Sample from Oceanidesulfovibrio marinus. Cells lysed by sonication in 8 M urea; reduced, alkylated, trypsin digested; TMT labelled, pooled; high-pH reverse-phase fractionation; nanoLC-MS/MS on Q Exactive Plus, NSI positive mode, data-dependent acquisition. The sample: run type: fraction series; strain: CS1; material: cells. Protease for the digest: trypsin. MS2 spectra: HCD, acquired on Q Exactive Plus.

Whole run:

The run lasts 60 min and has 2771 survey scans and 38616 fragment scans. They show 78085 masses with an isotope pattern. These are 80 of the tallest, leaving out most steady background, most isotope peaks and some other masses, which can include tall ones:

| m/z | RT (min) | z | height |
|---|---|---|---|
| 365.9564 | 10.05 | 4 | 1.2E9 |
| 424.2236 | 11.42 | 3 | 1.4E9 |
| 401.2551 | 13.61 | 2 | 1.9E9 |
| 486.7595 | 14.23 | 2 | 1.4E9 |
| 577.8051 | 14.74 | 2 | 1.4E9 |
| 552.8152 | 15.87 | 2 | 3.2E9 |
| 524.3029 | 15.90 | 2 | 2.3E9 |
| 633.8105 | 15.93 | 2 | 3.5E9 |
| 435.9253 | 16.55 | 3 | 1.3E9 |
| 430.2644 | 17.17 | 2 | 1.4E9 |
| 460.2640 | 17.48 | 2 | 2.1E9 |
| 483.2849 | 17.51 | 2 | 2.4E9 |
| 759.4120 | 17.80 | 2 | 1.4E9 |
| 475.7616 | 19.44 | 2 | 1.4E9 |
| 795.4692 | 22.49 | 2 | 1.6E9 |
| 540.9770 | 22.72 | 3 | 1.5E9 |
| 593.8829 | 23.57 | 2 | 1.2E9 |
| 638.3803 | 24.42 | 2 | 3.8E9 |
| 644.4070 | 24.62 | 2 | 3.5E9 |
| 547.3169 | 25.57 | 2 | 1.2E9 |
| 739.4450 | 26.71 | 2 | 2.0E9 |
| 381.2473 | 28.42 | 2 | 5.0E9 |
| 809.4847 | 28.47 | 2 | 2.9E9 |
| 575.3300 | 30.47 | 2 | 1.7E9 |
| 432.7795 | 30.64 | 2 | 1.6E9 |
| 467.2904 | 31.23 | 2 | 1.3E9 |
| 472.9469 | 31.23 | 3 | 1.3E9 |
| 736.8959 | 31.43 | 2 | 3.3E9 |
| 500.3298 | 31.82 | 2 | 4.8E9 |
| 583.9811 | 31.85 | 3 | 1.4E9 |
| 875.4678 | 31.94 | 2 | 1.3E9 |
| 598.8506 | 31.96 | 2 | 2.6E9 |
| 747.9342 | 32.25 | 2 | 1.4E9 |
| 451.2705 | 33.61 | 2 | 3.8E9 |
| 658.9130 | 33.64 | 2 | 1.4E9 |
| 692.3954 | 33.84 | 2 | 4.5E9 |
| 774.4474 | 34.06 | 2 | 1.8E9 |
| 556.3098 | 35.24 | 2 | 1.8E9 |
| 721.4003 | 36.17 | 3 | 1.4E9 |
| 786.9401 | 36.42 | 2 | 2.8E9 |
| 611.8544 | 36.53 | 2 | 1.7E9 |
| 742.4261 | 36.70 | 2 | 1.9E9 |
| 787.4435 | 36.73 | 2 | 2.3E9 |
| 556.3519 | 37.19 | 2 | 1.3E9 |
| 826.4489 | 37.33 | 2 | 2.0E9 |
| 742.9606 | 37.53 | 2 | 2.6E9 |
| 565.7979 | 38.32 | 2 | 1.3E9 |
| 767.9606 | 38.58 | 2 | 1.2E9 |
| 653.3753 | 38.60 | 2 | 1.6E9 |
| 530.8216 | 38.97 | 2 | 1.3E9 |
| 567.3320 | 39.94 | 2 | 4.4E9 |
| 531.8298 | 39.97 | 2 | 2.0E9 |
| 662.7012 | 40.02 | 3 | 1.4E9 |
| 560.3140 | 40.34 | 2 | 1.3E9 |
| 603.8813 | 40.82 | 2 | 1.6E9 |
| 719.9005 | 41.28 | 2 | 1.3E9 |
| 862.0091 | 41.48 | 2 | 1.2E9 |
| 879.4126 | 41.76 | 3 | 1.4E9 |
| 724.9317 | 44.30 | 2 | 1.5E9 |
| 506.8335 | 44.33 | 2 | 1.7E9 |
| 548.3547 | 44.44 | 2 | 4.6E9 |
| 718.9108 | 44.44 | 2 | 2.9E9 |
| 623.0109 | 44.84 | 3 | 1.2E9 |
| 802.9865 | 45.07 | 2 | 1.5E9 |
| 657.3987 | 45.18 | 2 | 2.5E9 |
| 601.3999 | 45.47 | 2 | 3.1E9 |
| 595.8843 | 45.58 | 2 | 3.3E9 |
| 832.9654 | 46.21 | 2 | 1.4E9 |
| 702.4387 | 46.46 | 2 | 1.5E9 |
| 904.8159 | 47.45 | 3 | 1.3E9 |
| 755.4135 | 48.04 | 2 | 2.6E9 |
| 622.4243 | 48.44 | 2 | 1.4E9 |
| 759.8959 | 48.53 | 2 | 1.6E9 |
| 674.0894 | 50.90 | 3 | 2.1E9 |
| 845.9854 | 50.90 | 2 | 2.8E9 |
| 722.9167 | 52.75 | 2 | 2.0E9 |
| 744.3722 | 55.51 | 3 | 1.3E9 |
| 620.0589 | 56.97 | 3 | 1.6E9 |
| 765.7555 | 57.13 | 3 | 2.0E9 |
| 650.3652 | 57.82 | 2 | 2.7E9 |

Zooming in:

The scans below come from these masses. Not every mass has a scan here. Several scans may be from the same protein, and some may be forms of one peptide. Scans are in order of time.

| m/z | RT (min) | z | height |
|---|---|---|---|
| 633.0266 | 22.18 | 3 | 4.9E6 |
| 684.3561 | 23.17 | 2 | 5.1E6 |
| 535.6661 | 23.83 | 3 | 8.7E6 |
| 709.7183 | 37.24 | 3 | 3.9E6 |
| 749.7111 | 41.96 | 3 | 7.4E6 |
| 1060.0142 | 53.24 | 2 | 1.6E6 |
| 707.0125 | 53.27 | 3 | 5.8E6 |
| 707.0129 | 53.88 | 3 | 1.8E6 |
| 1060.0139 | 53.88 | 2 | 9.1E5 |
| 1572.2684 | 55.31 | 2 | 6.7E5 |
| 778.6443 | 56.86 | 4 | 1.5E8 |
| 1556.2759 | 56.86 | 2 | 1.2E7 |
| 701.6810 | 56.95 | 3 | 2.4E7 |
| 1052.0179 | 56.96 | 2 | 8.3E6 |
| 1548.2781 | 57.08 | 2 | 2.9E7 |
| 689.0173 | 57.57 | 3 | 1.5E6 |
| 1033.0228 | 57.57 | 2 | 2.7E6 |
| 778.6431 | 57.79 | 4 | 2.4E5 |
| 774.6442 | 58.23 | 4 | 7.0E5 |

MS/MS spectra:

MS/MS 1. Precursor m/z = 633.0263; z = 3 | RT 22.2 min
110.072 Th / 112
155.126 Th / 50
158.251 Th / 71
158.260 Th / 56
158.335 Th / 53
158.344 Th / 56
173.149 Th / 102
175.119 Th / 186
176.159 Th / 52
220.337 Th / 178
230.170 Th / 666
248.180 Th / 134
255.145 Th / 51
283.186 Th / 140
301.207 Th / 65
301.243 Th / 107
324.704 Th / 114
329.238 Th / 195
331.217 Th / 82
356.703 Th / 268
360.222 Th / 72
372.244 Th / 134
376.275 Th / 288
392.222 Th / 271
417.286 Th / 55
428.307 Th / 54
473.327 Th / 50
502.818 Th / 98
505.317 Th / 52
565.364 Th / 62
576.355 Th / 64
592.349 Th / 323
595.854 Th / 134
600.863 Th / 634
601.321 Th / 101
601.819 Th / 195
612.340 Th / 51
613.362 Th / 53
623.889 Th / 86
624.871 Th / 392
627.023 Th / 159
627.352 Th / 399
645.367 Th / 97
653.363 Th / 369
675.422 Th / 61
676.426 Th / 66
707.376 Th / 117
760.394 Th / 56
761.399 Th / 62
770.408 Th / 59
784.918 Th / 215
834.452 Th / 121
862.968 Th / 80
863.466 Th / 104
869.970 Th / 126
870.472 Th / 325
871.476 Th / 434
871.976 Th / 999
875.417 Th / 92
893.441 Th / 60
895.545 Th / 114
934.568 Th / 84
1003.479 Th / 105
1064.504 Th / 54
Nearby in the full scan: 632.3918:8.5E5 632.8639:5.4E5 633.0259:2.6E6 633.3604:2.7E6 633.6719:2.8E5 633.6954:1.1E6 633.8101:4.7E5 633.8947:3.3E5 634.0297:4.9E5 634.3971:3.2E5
Call: (+229.16)-VFK(+229.16)GNGEDSEK(+229.16) (prob. 0.99)
Source protein: sulfate adenylyltransferase (sat, A0A6P1ZKR7)
Fragment matches:
m/z 230.170: cleaved tag
m/z 301.243: a1
m/z 329.238: b1
m/z 376.275: y1
m/z 417.286: b3^2
m/z 502.818: b5^2
m/z 505.317: y2
m/z 592.349: y3
m/z 595.854: b7^2
m/z 627.023: precursor-H2O^3
m/z 627.352: precursor-NH3^3
m/z 653.363: b8^2
m/z 707.376: y4
m/z 761.399: b10^2
m/z 784.918: y10^2
m/z 893.441: y6
m/z 1064.504: y8

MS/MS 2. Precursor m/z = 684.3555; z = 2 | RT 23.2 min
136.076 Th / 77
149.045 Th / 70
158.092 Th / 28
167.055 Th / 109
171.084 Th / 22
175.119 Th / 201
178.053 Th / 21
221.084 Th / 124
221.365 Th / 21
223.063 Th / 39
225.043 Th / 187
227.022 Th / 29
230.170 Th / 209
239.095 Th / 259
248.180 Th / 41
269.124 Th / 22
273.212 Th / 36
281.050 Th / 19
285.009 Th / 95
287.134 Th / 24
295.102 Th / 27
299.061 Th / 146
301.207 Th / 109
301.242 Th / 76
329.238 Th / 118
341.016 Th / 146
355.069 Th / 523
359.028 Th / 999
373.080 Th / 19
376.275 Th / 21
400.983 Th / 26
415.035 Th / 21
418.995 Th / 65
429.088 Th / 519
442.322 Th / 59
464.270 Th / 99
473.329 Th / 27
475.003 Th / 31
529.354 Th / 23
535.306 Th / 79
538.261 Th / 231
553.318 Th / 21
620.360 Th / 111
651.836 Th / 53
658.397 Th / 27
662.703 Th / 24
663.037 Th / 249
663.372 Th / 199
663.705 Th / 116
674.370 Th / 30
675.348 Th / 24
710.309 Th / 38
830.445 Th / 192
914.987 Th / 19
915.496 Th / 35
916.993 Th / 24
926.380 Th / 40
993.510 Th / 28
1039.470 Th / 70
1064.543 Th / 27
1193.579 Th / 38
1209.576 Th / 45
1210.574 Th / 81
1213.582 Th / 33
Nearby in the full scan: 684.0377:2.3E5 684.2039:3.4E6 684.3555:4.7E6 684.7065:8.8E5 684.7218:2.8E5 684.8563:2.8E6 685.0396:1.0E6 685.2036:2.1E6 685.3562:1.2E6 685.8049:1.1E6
Call: (+229.16)-VLSEGDYAER (prob. 0.99)
Source protein: sulfate adenylyltransferase (sat, A0A6P1ZKR7)
Fragment matches:
m/z 136.076: immonium Y
m/z 158.092: y1-NH3
m/z 175.119: y1
m/z 230.170: cleaved tag
m/z 287.134: y2-NH3
m/z 301.242: a1
m/z 329.238: b1
m/z 442.322: b2
m/z 529.354: b3
m/z 538.261: y4
m/z 658.397: b4
m/z 675.348: precursor-H2O^2
m/z 710.309: y6
m/z 830.445: b6
m/z 926.380: y8
m/z 993.510: b7
m/z 1039.470: y9
m/z 1064.543: b8
m/z 1193.579: b9

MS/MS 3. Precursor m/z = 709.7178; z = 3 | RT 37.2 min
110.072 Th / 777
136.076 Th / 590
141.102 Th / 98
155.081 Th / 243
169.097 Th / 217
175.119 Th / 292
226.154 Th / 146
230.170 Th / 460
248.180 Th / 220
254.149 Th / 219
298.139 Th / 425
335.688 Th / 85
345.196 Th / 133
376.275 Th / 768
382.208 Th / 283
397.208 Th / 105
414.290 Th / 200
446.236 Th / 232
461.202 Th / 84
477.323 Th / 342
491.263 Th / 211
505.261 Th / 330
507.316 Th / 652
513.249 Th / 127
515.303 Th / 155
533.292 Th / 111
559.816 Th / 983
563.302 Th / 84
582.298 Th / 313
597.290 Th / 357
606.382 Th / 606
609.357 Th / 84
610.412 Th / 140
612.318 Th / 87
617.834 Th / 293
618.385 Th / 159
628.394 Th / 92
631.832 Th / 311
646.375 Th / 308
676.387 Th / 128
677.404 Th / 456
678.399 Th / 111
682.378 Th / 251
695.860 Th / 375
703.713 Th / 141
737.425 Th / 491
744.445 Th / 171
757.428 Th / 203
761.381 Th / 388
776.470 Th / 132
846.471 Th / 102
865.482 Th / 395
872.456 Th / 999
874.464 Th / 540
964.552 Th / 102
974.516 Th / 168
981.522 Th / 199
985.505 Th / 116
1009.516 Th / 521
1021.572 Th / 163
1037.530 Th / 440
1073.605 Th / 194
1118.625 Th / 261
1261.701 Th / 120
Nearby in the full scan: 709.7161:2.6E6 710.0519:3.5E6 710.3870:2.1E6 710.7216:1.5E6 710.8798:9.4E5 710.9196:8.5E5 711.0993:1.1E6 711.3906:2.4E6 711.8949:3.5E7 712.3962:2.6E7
Call: (+229.16)-DVALEDHPGVQMVMK(+229.16) (prob. 0.99)
Source protein: sulfate adenylyltransferase (sat, A0A6P1ZKR7)
Fragment matches:
m/z 110.072: immonium H
m/z 155.081: int PG
m/z 230.170: cleaved tag
m/z 254.149: int PGV
m/z 345.196: b1
m/z 376.275: y1
m/z 382.208: int PGVQ
m/z 505.261: b7^2
m/z 507.316: y2
m/z 513.249: int PGVQM
m/z 515.303: b3
m/z 559.816: y8^2
m/z 582.298: b9^2
m/z 606.382: y3
m/z 612.318: int PGVQMV
m/z 631.832: b10^2
m/z 695.860: b11^2
m/z 703.713: precursor-H2O^3
m/z 737.425: y4
m/z 757.428: b5
m/z 761.381: b12^2
m/z 865.482: y5
m/z 872.456: b6
m/z 964.552: y6
m/z 981.522: a7
m/z 1009.516: b7
m/z 1021.572: y7
m/z 1118.625: y8

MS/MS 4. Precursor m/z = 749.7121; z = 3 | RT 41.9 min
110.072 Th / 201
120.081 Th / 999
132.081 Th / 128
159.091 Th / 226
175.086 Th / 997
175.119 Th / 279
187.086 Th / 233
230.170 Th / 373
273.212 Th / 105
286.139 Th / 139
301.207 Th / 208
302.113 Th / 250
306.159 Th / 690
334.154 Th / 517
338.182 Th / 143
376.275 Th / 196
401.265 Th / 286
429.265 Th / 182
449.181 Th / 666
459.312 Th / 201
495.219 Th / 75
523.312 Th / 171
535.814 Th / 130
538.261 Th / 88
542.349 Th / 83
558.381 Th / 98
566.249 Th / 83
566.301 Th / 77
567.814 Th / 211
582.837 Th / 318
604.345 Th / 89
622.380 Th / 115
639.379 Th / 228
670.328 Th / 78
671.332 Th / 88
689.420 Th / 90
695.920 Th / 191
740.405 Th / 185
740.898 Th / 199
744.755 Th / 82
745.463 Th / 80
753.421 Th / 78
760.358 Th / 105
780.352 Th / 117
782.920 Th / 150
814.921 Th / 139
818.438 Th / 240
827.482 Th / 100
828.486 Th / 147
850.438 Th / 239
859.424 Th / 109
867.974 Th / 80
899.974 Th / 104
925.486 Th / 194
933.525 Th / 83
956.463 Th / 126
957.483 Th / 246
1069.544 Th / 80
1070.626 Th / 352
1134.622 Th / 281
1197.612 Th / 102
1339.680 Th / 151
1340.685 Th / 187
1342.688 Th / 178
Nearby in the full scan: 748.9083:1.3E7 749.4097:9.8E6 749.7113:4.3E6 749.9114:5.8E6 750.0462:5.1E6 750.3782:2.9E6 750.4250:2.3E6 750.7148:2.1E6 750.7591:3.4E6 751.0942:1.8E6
Call: FWDVALEDHPGVQMVM(+15.99)K(+229.16) (prob. 0.99)
Source protein: sulfate adenylyltransferase (sat, A0A6P1ZKR7)
Fragment matches:
m/z 110.072: immonium H
m/z 120.081: immonium F
m/z 159.091: immonium W
m/z 230.170: cleaved tag
m/z 286.139: int DVA
m/z 306.159: a2
m/z 334.154: b2
m/z 376.275: y1
m/z 449.181: b3
m/z 459.312: y2-CH4SO
m/z 495.219: int LEDH
m/z 523.312: y2
m/z 535.814: y8-CH4SO^2
m/z 558.381: y3-CH4SO
m/z 567.814: y8^2
m/z 622.380: y3
m/z 689.420: y4-CH4SO
m/z 753.421: y4
m/z 782.920: y12-CH4SO^2
m/z 814.921: y12^2
m/z 818.438: y13-CH4SO^2
m/z 850.438: y13^2
m/z 867.974: y14-CH4SO^2
m/z 899.974: y14^2
m/z 925.486: y15-CH4SO^2
m/z 957.483: y15^2
m/z 1070.626: y8-CH4SO
m/z 1134.622: y8

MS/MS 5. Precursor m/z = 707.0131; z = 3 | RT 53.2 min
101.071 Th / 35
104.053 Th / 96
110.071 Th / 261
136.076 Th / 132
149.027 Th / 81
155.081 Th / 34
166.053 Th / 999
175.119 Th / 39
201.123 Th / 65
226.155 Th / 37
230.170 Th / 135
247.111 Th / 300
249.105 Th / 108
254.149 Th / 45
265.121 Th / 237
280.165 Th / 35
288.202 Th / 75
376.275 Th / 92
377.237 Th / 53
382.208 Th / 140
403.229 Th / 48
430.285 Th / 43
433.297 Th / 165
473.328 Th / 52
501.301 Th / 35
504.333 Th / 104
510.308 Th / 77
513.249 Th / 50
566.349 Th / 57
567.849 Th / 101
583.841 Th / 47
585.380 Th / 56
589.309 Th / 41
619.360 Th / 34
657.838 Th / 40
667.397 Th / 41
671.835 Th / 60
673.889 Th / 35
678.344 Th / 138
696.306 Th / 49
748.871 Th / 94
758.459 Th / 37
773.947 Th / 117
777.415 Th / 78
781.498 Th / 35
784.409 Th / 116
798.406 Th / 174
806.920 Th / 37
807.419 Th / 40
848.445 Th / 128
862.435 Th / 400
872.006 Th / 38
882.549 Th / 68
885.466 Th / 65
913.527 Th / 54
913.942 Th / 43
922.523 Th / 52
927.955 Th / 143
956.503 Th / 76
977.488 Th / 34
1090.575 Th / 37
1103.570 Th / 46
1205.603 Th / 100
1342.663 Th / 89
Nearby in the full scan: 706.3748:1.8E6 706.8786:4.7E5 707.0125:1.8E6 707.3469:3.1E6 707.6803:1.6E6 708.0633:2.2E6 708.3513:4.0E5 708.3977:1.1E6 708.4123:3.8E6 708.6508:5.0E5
Call: (+229.16)-FWDVALEDHPGVQMVM(+15.99) (prob. 0.99)
Source protein: sulfate adenylyltransferase (sat, A0A6P1ZKR7)
Fragment matches:
m/z 101.071: immonium Q
m/z 104.053: immonium M
m/z 110.071: immonium H
m/z 155.081: int PG
m/z 166.053: y1
m/z 201.123: y2-CH4SO
m/z 230.170: cleaved tag
m/z 247.111: y2-H2O
m/z 254.149: int PGV
m/z 265.121: y2
m/z 377.237: b1
m/z 382.208: int PGVQ
m/z 513.249: int PGVQM
m/z 671.835: b9^2
m/z 678.344: b3
m/z 748.871: b11^2
m/z 777.415: b4
m/z 798.406: b12^2
m/z 848.445: b5
m/z 862.435: b13^2
m/z 927.955: b14^2
m/z 977.488: b15^2
m/z 1090.575: b7
m/z 1205.603: b8
m/z 1342.663: b9

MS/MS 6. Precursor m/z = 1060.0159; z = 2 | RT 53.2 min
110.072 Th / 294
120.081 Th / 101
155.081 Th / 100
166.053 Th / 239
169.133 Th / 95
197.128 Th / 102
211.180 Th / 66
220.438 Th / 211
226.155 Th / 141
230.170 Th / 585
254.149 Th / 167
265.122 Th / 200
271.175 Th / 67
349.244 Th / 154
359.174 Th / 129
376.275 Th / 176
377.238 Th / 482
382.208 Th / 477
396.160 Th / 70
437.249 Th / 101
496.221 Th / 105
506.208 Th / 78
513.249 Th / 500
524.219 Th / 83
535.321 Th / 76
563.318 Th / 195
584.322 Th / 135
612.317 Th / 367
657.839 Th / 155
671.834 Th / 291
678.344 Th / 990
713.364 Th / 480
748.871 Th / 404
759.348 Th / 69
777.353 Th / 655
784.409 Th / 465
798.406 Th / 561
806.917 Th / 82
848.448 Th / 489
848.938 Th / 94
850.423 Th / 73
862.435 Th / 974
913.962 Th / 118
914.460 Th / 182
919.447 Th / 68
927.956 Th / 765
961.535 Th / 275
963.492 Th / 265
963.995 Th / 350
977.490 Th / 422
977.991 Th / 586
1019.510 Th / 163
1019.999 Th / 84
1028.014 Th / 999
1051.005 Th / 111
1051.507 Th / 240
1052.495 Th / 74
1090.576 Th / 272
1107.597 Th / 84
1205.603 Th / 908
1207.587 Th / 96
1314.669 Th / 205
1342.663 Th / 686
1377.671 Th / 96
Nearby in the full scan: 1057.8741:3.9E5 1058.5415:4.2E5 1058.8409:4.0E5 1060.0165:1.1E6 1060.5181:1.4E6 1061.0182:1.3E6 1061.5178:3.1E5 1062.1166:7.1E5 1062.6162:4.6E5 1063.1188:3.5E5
Same neutral mass as scan 5, at another charge and at about the same time. Shared peaks include that scan's b9^2, b11^2, b12^2, b13^2, b14^2, b15^2, y1 and y2.
Call: (+229.16)-FWDVALEDHPGVQMVM(+15.99) (prob. 0.99)
Source protein: sulfate adenylyltransferase (sat, A0A6P1ZKR7)
Fragment matches:
m/z 110.072: immonium H
m/z 120.081: immonium F
m/z 155.081: int PG
m/z 166.053: y1
m/z 230.170: cleaved tag
m/z 254.149: int PGV
m/z 265.122: y2
m/z 349.244: a1
m/z 359.174: int VQM
m/z 377.238: b1
m/z 382.208: int PGVQ
m/z 396.160: y3
m/z 506.208: y4-H2O
m/z 513.249: int PGVQM
m/z 524.219: y4
m/z 535.321: a2
m/z 563.318: b2
m/z 612.317: int PGVQMV
m/z 671.834: b9^2
m/z 678.344: b3
m/z 713.364: y7-CH4SO
m/z 748.871: b11^2
m/z 798.406: b12^2
m/z 848.448: b5
m/z 850.423: y8-CH4SO
m/z 862.435: b13^2
m/z 919.447: b14-NH3^2
m/z 927.956: b14^2
m/z 961.535: b6
m/z 977.490: b15^2
m/z 977.991: b15^2 13C
m/z 1028.014: precursor-CH4SO^2
m/z 1051.005: precursor-H2O^2
m/z 1051.507: precursor-NH3^2
m/z 1090.576: b7
m/z 1205.603: b8
m/z 1314.669: a9
m/z 1342.663: b9

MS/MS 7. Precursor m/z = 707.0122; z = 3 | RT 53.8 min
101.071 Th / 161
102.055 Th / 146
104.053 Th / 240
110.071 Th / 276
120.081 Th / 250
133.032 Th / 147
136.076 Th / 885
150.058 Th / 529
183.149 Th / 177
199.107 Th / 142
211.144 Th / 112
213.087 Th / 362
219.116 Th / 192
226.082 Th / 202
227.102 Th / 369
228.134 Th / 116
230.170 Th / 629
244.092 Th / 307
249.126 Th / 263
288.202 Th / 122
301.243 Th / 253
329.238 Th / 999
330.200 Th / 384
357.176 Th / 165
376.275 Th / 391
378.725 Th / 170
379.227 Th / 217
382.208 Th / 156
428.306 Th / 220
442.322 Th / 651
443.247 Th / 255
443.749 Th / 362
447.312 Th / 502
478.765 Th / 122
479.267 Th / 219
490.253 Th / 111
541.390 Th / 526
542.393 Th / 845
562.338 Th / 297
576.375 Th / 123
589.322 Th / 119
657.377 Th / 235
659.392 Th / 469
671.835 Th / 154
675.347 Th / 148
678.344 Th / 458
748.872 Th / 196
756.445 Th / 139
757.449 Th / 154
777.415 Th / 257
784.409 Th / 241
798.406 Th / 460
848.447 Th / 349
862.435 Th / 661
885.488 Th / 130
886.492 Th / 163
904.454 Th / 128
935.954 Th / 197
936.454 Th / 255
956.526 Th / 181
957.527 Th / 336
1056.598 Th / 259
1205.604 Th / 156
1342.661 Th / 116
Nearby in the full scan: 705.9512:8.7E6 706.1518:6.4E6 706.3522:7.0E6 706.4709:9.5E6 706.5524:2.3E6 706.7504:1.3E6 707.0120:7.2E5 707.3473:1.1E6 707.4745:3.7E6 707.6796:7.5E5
Same neutral mass as scan 6, in a different charge state. A modification may sit on another residue here, which would move the fragments between the two sites. Recurring here: scan 6's b3, b5, b8, b9, b9^2, b11^2, b12^2 and b13^2.
Call: (+229.16)-FWDVALEDHPGVQM(+15.99)VM (prob. 0.99)
Source protein: sulfate adenylyltransferase (sat, A0A6P1ZKR7)
Fragment matches:
m/z 101.071: immonium Q
m/z 102.055: immonium E
m/z 104.053: immonium M
m/z 110.071: immonium H
m/z 120.081: immonium F
m/z 150.058: y1
m/z 230.170: cleaved tag
m/z 249.126: y2
m/z 382.208: int PGVQ
m/z 671.835: b9^2
m/z 678.344: b3
m/z 748.872: b11^2
m/z 777.415: b4
m/z 798.406: b12^2
m/z 848.447: b5
m/z 862.435: b13^2
m/z 935.954: b14^2
m/z 936.454: b14^2 13C
m/z 1205.604: b8
m/z 1342.661: b9

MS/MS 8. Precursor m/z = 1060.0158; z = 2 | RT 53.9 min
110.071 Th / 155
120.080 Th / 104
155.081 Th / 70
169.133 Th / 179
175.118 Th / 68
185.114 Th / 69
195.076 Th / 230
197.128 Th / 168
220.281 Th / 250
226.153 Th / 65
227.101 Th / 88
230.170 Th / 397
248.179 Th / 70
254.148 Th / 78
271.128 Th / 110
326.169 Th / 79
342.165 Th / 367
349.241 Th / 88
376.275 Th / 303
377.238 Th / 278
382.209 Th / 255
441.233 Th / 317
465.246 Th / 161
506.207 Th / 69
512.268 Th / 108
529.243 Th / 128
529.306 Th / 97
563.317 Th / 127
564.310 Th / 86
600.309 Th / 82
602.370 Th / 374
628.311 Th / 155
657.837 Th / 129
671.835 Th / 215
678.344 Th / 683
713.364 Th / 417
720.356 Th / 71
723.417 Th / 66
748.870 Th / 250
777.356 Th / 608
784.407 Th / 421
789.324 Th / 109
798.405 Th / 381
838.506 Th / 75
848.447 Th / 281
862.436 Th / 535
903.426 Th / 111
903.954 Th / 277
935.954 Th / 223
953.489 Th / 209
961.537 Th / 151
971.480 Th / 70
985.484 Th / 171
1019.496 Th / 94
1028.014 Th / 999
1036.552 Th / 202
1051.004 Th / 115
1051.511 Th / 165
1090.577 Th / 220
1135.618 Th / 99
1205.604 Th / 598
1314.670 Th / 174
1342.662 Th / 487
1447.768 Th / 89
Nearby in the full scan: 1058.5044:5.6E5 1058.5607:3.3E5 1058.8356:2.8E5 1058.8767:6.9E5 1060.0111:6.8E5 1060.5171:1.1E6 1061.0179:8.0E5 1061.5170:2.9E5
The same precursor as scan 6. A modification may sit on another residue here, which would move the fragments between the two sites. Shared peaks include scan 6's b6, b7, b8, b9, b9^2, b11^2, b12^2 and b13^2.
Call: (+229.16)-FWDVALEDHPGVQM(+15.99)VM (prob. 0.99)
Source protein: sulfate adenylyltransferase (sat, A0A6P1ZKR7)
Fragment matches:
m/z 110.071: immonium H
m/z 120.080: immonium F
m/z 155.081: int PG
m/z 230.170: cleaved tag
m/z 254.148: int PGV
m/z 349.241: a1
m/z 377.238: b1
m/z 382.209: int PGVQ
m/z 506.207: y4-H2O
m/z 529.243: int PGVQM(+15.99)
m/z 563.317: b2
m/z 628.311: int PGVQM(+15.99)V
m/z 671.835: b9^2
m/z 678.344: b3
m/z 713.364: y7-CH4SO
m/z 720.356: b10^2
m/z 748.870: b11^2
m/z 777.356: y7
m/z 798.405: b12^2
m/z 848.447: b5
m/z 862.436: b13^2
m/z 935.954: b14^2
m/z 961.537: b6
m/z 985.484: b15^2
m/z 1028.014: precursor-CH4SO^2
m/z 1051.004: precursor-H2O^2
m/z 1051.511: precursor-H2O^2 13C
m/z 1090.577: b7
m/z 1205.604: b8
m/z 1314.670: a9
m/z 1342.662: b9

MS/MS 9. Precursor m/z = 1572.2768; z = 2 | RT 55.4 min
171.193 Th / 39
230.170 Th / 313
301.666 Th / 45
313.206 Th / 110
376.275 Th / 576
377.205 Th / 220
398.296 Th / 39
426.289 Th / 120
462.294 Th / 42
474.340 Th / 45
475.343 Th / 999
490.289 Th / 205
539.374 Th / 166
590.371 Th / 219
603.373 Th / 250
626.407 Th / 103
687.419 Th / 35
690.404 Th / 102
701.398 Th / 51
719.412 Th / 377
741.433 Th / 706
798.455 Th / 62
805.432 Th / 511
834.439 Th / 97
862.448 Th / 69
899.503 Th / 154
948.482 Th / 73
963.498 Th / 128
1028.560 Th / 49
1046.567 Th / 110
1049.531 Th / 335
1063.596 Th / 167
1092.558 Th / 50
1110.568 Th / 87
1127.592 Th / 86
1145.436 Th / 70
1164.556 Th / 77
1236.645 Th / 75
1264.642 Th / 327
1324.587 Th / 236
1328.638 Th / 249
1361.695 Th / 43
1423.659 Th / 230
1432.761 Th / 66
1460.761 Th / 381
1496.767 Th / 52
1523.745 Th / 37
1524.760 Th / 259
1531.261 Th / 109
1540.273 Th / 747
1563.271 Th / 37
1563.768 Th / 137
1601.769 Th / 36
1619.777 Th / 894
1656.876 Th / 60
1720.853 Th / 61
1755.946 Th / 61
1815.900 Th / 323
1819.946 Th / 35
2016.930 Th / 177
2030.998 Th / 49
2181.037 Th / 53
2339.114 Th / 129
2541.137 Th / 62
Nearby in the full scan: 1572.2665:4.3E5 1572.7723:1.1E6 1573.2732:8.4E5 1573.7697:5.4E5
Call: (+229.16)-M(+15.99)LLSDGTFW(+31.99)PVPVVC(+57.02)DTNDEDVK(+229.16) (prob. 0.90)
Source protein: sulfate adenylyltransferase (sat, A0A6P1ZKR7)
Fragment matches:
m/z 230.170: cleaved tag
m/z 376.275: y1
m/z 377.205: b1
m/z 426.289: b2-CH4SO
m/z 462.294: a2
m/z 475.343: y2
m/z 490.289: b2
m/z 539.374: b3-CH4SO
m/z 590.371: y3
m/z 603.373: b3
m/z 626.407: b4-CH4SO
m/z 690.404: b4
m/z 701.398: y4-H2O
m/z 719.412: y4
m/z 741.433: b5-CH4SO
m/z 798.455: b6-CH4SO
m/z 805.432: b5
m/z 834.439: y5
m/z 862.448: b6
m/z 899.503: b7-CH4SO
m/z 948.482: y6
m/z 963.498: b7
m/z 1046.567: b8-CH4SO
m/z 1049.531: y7
m/z 1092.558: b8-H2O
m/z 1110.568: b8
m/z 1164.556: y8
m/z 1264.642: b9-CH4SO
m/z 1324.587: y9
m/z 1328.638: b9
m/z 1361.695: b10-CH4SO
m/z 1423.659: y10
m/z 1460.761: b11-CH4SO
m/z 1496.767: a11
m/z 1524.760: b11
m/z 1540.273: precursor-CH4SO^2
m/z 1563.271: precursor-H2O^2
m/z 1601.769: y12-H2O
m/z 1619.777: y12
m/z 1656.876: b13-CH4SO
m/z 1755.946: b14-CH4SO
m/z 1815.900: y14
m/z 1819.946: b14
m/z 2016.930: y15-NH3
m/z 2030.998: b16-CH4SO
m/z 2181.037: y16
m/z 2339.114: y18

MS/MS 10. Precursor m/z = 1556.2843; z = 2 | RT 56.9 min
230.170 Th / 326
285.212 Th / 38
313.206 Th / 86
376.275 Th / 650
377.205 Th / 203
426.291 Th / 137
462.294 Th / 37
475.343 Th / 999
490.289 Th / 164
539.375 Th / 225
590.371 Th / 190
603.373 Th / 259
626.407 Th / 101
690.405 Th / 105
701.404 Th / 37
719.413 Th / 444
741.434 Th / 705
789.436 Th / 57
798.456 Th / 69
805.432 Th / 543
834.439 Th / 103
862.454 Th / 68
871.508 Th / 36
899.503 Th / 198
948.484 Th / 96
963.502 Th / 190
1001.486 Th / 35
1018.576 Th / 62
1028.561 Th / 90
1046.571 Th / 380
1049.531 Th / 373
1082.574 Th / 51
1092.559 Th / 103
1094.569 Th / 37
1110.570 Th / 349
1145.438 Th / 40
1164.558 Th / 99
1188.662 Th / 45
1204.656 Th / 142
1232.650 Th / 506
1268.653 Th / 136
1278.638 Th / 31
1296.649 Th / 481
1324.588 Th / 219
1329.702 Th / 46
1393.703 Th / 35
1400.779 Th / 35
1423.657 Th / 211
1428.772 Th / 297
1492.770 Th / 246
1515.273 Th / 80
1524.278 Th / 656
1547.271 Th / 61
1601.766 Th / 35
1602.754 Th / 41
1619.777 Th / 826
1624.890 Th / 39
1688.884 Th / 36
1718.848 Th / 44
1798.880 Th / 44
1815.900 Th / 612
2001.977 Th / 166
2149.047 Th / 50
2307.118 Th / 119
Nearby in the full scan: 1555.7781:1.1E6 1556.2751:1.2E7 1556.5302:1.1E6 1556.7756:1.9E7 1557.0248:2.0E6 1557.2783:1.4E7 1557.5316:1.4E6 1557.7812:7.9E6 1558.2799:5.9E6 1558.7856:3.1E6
Relative to scan 9, the neutral mass is about 31.99 Da lighter. Shared peaks include that scan's y5, y6, y7, y8, y9, y10, y12 and y14. Shifted by that mass: scan 9's b9 to 1296.649, b11 to 1492.770, y16 to 2149.047, y18 to 2307.118.
Call: (+229.16)-M(+15.99)LLSDGTFWPVPVVC(+57.02)DTNDEDVK(+229.16) (prob. 0.99)
Source protein: sulfate adenylyltransferase (sat, A0A6P1ZKR7)
Fragment matches:
m/z 230.170: cleaved tag
m/z 376.275: y1
m/z 377.205: b1
m/z 426.291: b2-CH4SO
m/z 462.294: a2
m/z 475.343: y2
m/z 490.289: b2
m/z 539.375: b3-CH4SO
m/z 590.371: y3
m/z 603.373: b3
m/z 626.407: b4-CH4SO
m/z 690.405: b4
m/z 701.404: y4-H2O
m/z 719.413: y4
m/z 741.434: b5-CH4SO
m/z 798.456: b6-CH4SO
m/z 805.432: b5
m/z 834.439: y5
m/z 862.454: b6
m/z 899.503: b7-CH4SO
m/z 948.484: y6
m/z 963.502: b7
m/z 1001.486: y15^2
m/z 1046.571: b8-CH4SO
m/z 1049.531: y7
m/z 1082.574: a8
m/z 1092.559: b8-H2O
m/z 1110.570: b8
m/z 1164.558: y8
m/z 1232.650: b9-CH4SO
m/z 1268.653: a9
m/z 1278.638: b9-H2O
m/z 1296.649: b9
m/z 1324.588: y9
m/z 1329.702: b10-CH4SO
m/z 1393.703: b10
m/z 1423.657: y10
m/z 1428.772: b11-CH4SO
m/z 1492.770: b11
m/z 1524.278: precursor-CH4SO^2
m/z 1547.271: precursor-H2O^2
m/z 1601.766: y12-H2O
m/z 1602.754: y12-NH3
m/z 1619.777: y12
m/z 1624.890: b13-CH4SO
m/z 1688.884: b13
m/z 1718.848: y13
m/z 1798.880: y14-NH3
m/z 1815.900: y14
m/z 2001.977: y15
m/z 2149.047: y16
m/z 2307.118: y18

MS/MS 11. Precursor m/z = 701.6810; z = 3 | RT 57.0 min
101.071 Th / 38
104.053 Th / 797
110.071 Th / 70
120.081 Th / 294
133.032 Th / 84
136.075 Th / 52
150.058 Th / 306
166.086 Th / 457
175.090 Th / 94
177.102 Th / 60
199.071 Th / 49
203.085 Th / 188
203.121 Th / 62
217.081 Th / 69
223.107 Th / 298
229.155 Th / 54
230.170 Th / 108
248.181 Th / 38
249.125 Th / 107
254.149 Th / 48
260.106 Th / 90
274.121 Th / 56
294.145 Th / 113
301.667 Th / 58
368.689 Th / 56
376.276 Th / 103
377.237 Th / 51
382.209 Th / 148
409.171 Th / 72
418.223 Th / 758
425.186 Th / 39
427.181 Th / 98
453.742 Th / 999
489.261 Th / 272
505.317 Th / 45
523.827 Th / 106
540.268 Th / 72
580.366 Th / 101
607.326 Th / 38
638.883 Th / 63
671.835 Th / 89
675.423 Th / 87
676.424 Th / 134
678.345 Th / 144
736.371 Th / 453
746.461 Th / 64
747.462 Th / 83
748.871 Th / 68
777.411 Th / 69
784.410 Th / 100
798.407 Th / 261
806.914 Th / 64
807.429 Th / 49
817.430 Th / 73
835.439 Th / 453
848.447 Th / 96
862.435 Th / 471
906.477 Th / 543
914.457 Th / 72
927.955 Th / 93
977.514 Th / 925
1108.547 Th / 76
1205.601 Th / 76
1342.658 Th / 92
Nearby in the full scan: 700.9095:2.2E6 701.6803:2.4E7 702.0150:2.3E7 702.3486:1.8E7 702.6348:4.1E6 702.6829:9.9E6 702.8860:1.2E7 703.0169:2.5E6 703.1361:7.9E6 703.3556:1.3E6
Compared with scan 7, this peptide measures about 15.99 Da lighter. Shared peaks include scan 7's b8, b9, b9^2, b11^2, b12^2, b13^2, y1 and y2. Moved by the same mass, divided by the ion's charge: scan 7's b14^2 to 927.955.
Call: (+229.16)-FWDVALEDHPGVQMVM (prob. 0.99)
Source protein: sulfate adenylyltransferase (sat, A0A6P1ZKR7)
Fragment matches:
m/z 101.071: immonium Q
m/z 104.053: immonium M
m/z 110.071: immonium H
m/z 120.081: immonium F
m/z 150.058: y1
m/z 230.170: cleaved tag
m/z 249.125: y2
m/z 254.149: int PGV
m/z 377.237: b1
m/z 382.209: int PGVQ
m/z 671.835: b9^2
m/z 678.345: b3
m/z 748.871: b11^2
m/z 777.411: b4
m/z 798.407: b12^2
m/z 848.447: b5
m/z 862.435: b13^2
m/z 927.955: b14^2
m/z 1205.601: b8
m/z 1342.658: b9

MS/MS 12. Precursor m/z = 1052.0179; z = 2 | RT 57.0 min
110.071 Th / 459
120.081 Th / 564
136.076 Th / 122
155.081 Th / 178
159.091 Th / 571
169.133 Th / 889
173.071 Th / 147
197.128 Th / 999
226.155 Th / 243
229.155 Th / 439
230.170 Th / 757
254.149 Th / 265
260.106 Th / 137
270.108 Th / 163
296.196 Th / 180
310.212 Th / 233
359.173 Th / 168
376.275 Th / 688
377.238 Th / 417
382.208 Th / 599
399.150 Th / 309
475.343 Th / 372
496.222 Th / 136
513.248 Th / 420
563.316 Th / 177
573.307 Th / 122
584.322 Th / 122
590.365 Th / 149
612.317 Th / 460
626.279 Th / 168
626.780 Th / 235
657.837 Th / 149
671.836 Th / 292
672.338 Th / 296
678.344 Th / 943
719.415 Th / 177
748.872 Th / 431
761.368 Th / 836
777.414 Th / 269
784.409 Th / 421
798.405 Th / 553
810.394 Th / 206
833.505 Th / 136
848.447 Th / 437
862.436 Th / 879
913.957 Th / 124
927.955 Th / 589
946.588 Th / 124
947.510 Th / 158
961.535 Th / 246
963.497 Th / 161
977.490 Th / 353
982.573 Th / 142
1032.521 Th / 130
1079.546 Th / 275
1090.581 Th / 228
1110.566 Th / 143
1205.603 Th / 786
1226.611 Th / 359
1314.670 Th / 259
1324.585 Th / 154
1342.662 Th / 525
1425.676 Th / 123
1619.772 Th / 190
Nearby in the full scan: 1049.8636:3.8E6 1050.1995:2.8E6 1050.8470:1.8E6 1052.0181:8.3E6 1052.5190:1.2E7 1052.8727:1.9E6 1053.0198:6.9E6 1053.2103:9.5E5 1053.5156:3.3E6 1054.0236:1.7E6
The same neutral mass as scan 11, in a different charge state and at about the same time. Shared peaks include scan 11's b5, b8, b9, b9^2, b11^2, b12^2, b13^2 and b14^2.
Call: (+229.16)-FWDVALEDHPGVQMVM (prob. 0.99)
Source protein: sulfate adenylyltransferase (sat, A0A6P1ZKR7)
Fragment matches:
m/z 110.071: immonium H
m/z 120.081: immonium F
m/z 155.081: int PG
m/z 159.091: immonium W
m/z 230.170: cleaved tag
m/z 254.149: int PGV
m/z 260.106: int QM
m/z 359.173: int VQM
m/z 377.238: b1
m/z 382.208: int PGVQ
m/z 513.248: int PGVQM
m/z 563.316: b2
m/z 612.317: int PGVQMV
m/z 671.836: b9^2
m/z 672.338: b9^2 13C
m/z 678.344: b3
m/z 748.872: b11^2
m/z 761.368: y7
m/z 777.414: b4
m/z 798.405: b12^2
m/z 848.447: b5
m/z 862.436: b13^2
m/z 927.955: b14^2
m/z 961.535: b6
m/z 977.490: b15^2
m/z 1090.581: b7
m/z 1205.603: b8
m/z 1314.670: a9
m/z 1342.662: b9
m/z 1425.676: y13

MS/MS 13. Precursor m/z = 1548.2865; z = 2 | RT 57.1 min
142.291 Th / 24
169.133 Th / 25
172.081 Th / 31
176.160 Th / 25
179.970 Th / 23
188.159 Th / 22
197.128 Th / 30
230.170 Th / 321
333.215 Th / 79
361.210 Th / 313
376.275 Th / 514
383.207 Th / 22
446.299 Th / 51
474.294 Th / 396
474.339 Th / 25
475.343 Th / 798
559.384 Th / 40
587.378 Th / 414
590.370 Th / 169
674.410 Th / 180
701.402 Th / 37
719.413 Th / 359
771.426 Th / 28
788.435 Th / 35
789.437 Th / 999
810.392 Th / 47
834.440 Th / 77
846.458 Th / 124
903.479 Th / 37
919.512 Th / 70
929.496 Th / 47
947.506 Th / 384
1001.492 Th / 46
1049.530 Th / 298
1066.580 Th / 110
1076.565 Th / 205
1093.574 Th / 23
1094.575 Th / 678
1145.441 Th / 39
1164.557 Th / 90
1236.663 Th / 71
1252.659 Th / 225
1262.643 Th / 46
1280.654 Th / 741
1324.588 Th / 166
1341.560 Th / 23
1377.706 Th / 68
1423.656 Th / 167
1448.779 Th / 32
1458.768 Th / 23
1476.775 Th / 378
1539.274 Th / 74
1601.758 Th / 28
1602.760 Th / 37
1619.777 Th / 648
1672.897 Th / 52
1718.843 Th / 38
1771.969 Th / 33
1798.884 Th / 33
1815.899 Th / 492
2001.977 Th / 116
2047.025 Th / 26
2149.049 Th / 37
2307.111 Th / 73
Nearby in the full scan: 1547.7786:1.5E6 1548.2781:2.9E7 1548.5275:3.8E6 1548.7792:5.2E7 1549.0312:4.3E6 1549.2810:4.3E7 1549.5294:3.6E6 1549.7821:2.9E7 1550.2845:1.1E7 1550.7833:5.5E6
Relative to scan 10, this peptide measures about 16.00 Da lighter. The peaks in common include that scan's y10, y12, y13, y14, y15, y15^2, y16 and y18. Shifted by that mass: that scan's b1 to 361.210, b2 to 474.294, b3 to 587.378, b4 to 674.410, b5 to 789.437.
Call: (+229.16)-MLLSDGTFWPVPVVC(+57.02)DTNDEDVK(+229.16) (prob. 0.99)
Source protein: sulfate adenylyltransferase (sat, A0A6P1ZKR7)
Fragment matches:
m/z 169.133: int PV-CO
m/z 197.128: int PV
m/z 230.170: cleaved tag
m/z 333.215: a1
m/z 361.210: b1
m/z 376.275: y1
m/z 383.207: int WPV
m/z 446.299: a2
m/z 474.294: b2
m/z 475.343: y2
m/z 559.384: a3
m/z 587.378: b3
m/z 590.370: y3
m/z 674.410: b4
m/z 701.402: y4-H2O
m/z 719.413: y4
m/z 771.426: b5-H2O
m/z 789.437: b5
m/z 810.392: y12^2
m/z 834.440: y5
m/z 846.458: b6
m/z 919.512: a7
m/z 929.496: b7-H2O
m/z 947.506: b7
m/z 1001.492: y15^2
m/z 1049.530: y7
m/z 1066.580: a8
m/z 1076.565: b8-H2O
m/z 1094.575: b8
m/z 1164.557: y8
m/z 1252.659: a9
m/z 1262.643: b9-H2O
m/z 1280.654: b9
m/z 1324.588: y9
m/z 1377.706: b10
m/z 1423.656: y10
m/z 1448.779: a11
m/z 1458.768: b11-H2O
m/z 1476.775: b11
m/z 1539.274: precursor-H2O^2
m/z 1601.758: y12-H2O
m/z 1602.760: y12-NH3
m/z 1619.777: y12
m/z 1672.897: b13
m/z 1718.843: y13
m/z 1771.969: b14
m/z 1798.884: y14-NH3
m/z 1815.899: y14
m/z 2001.977: y15
m/z 2047.025: b16
m/z 2149.049: y16
m/z 2307.111: y18

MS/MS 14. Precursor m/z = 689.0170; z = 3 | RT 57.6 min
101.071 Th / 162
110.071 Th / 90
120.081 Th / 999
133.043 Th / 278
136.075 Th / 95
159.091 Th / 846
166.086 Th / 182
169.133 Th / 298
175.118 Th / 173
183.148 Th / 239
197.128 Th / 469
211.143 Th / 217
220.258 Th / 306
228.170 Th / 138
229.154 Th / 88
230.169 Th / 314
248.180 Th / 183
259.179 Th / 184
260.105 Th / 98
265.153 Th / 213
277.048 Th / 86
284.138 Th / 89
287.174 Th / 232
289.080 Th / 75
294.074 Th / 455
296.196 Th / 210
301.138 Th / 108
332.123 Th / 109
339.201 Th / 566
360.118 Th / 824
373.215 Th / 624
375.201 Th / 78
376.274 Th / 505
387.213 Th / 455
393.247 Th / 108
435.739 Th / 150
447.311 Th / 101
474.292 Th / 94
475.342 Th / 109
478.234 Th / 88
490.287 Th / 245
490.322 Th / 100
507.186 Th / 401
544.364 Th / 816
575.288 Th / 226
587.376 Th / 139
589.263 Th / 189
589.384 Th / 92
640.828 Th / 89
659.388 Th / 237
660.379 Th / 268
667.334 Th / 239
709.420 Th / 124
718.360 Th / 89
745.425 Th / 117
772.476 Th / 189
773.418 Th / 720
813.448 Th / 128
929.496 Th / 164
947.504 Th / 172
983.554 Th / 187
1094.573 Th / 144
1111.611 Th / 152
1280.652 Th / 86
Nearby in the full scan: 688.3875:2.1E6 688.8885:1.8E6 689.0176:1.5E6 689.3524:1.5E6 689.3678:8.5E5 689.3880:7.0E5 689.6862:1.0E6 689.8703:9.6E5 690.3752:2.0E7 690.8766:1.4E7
Relative to scan 13, the neutral mass is about 1030.53 Da lighter. Recurring here: that scan's b2, b3, b7, b8 and b9.
Call: (+229.16)-MLLSDGTFWPVPVVC(+57.02)D (prob. 0.90)
Source protein: sulfate adenylyltransferase (sat, A0A6P1ZKR7)
Fragment matches:
m/z 120.081: immonium F
m/z 133.043: immonium C(cam)
m/z 159.091: immonium W
m/z 230.169: cleaved tag
m/z 294.074: y2
m/z 296.196: int VPV
m/z 393.247: int PVPV
m/z 474.292: b2
m/z 587.376: b3
m/z 589.263: y5
m/z 929.496: b7-H2O
m/z 947.504: b7
m/z 1094.573: b8
m/z 1280.652: b9

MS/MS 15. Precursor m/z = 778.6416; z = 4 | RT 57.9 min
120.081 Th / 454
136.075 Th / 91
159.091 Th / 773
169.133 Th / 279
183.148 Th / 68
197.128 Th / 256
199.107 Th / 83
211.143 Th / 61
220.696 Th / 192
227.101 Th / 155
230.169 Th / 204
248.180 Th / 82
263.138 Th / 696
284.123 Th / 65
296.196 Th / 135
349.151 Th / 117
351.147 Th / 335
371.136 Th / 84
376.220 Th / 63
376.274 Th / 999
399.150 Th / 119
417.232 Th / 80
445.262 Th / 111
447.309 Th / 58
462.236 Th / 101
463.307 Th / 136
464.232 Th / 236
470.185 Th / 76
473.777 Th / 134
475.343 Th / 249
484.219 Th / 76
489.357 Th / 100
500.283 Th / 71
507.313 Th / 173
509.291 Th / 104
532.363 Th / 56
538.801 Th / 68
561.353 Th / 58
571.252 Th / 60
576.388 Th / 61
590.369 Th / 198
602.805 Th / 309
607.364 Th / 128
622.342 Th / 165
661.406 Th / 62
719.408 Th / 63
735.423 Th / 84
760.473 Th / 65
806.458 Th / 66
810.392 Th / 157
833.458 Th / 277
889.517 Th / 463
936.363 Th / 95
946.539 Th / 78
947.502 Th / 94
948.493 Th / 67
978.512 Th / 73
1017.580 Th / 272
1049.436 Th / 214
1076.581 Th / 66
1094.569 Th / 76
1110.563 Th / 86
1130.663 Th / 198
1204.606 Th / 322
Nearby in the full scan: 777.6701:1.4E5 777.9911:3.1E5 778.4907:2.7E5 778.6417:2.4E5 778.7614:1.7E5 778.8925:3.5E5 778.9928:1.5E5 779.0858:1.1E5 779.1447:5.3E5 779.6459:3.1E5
Same neutral mass as scan 10, at another charge. Recurring here: that scan's b8, y1, y2, y3, y4 and y6.
Call: (+229.16)-M(+15.99)LLSDGTFWPVPVVC(+57.02)DTNDEDVK(+229.16) (prob. 0.85); something else (prob. 0.15)
Source protein: sulfate adenylyltransferase (sat, A0A6P1ZKR7)
Fragment matches:
m/z 120.081: immonium F
m/z 159.091: immonium W
m/z 230.169: cleaved tag
m/z 296.196: int VPV
m/z 376.274: y1
m/z 475.343: y2
m/z 571.252: int PVVC(+57.02)D
m/z 590.369: y3
m/z 719.408: y4
m/z 810.392: y12^2
m/z 948.493: y6
m/z 1110.563: b8

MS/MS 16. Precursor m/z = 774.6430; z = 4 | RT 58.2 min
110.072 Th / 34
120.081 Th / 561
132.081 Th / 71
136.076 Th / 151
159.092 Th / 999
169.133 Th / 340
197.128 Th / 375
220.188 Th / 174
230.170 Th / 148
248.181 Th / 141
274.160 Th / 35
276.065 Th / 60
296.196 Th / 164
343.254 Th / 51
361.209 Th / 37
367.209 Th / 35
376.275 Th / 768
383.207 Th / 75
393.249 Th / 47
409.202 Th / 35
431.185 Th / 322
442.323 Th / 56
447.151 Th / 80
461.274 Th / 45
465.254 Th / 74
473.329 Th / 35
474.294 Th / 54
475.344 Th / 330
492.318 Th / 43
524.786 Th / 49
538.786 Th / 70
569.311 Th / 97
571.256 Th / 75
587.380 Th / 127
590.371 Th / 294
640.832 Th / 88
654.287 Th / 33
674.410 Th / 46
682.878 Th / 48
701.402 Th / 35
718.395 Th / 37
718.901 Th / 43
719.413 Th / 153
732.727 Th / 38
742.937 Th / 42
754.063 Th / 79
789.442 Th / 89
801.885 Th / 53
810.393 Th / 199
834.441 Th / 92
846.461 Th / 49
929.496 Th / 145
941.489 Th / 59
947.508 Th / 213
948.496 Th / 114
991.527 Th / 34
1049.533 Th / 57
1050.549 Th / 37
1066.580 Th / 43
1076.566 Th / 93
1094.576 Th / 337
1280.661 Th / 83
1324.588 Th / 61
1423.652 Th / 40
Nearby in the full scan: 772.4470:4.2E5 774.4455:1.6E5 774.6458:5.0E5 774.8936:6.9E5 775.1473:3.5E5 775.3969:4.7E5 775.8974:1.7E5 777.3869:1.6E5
Same neutral mass as scan 13, in a different charge state. Recurring here: that scan's y2, y3, y4, y5, y7, y9, y10 and y12^2.
Call: (+229.16)-MLLSDGTFWPVPVVC(+57.02)DTNDEDVK(+229.16) (prob. 0.99)
Source protein: sulfate adenylyltransferase (sat, A0A6P1ZKR7)
Fragment matches:
m/z 120.081: immonium F
m/z 159.092: immonium W
m/z 169.133: int PV-CO
m/z 197.128: int PV
m/z 230.170: cleaved tag
m/z 276.065: int C(+57.02)D
m/z 296.196: int VPV
m/z 361.209: b1
m/z 376.275: y1
m/z 383.207: int WPV
m/z 393.249: int PVPV
m/z 474.294: b2
m/z 475.344: y2
m/z 492.318: int PVPVV
m/z 571.256: int PVVC(+57.02)D
m/z 587.380: b3
m/z 590.371: y3
m/z 654.287: y9-NH3^2
m/z 674.410: b4
m/z 701.402: y4-H2O
m/z 719.413: y4
m/z 789.442: b5
m/z 801.885: y12-NH3^2
m/z 810.393: y12^2
m/z 834.441: y5
m/z 846.461: b6
m/z 929.496: b7-H2O
m/z 947.508: b7
m/z 1049.533: y7
m/z 1066.580: a8
m/z 1076.566: b8-H2O
m/z 1094.576: b8
m/z 1280.661: b9
m/z 1324.588: y9
m/z 1423.652: y10

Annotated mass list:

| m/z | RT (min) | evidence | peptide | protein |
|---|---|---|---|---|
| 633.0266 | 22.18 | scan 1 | (+229.16)-VFK(+229.16)GNGEDSEK(+229.16) | sat |
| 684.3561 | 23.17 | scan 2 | (+229.16)-VLSEGDYAER | sat |
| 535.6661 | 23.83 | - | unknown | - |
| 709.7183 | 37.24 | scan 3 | (+229.16)-DVALEDHPGVQMVMK(+229.16) | sat |
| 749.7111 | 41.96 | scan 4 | FWDVALEDHPGVQMVM(+15.99)K(+229.16) | sat |
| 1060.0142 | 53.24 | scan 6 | (+229.16)-FWDVALEDHPGVQMVM(+15.99) | sat |
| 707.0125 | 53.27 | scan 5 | (+229.16)-FWDVALEDHPGVQMVM(+15.99) | sat |
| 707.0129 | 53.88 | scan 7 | (+229.16)-FWDVALEDHPGVQM(+15.99)VM | sat |
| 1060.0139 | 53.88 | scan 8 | (+229.16)-FWDVALEDHPGVQM(+15.99)VM | sat |
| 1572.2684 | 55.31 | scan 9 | (+229.16)-M(+15.99)LLSDGTFW(+31.99)PVPVVC(+57.02)DTNDEDVK(+229.16) | sat |
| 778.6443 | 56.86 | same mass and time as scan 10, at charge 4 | (+229.16)-M(+15.99)LLSDGTFWPVPVVC(+57.02)DTNDEDVK(+229.16) | sat |
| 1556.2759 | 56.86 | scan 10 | (+229.16)-M(+15.99)LLSDGTFWPVPVVC(+57.02)DTNDEDVK(+229.16) | sat |
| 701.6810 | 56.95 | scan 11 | (+229.16)-FWDVALEDHPGVQMVM | sat |
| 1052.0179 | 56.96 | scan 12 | (+229.16)-FWDVALEDHPGVQMVM | sat |
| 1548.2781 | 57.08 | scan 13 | (+229.16)-MLLSDGTFWPVPVVC(+57.02)DTNDEDVK(+229.16) | sat |
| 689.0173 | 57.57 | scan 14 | (+229.16)-MLLSDGTFWPVPVVC(+57.02)D | sat |
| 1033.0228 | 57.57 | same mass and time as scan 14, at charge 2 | (+229.16)-MLLSDGTFWPVPVVC(+57.02)D | sat |
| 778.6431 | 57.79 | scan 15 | (+229.16)-M(+15.99)LLSDGTFWPVPVVC(+57.02)DTNDEDVK(+229.16) | sat |
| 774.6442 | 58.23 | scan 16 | (+229.16)-MLLSDGTFWPVPVVC(+57.02)DTNDEDVK(+229.16) | sat |

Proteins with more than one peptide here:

- Scans 1, 2, 3, 4, 5, 6, 7, 8, 9, 10, 11, 12, 13, 14, 15 and 16: 7 peptides of sulfate adenylyltransferase (sat, A0A6P1ZKR7). These scans cover residues 73-95, 133-160 and 172-181 of its 428 residues.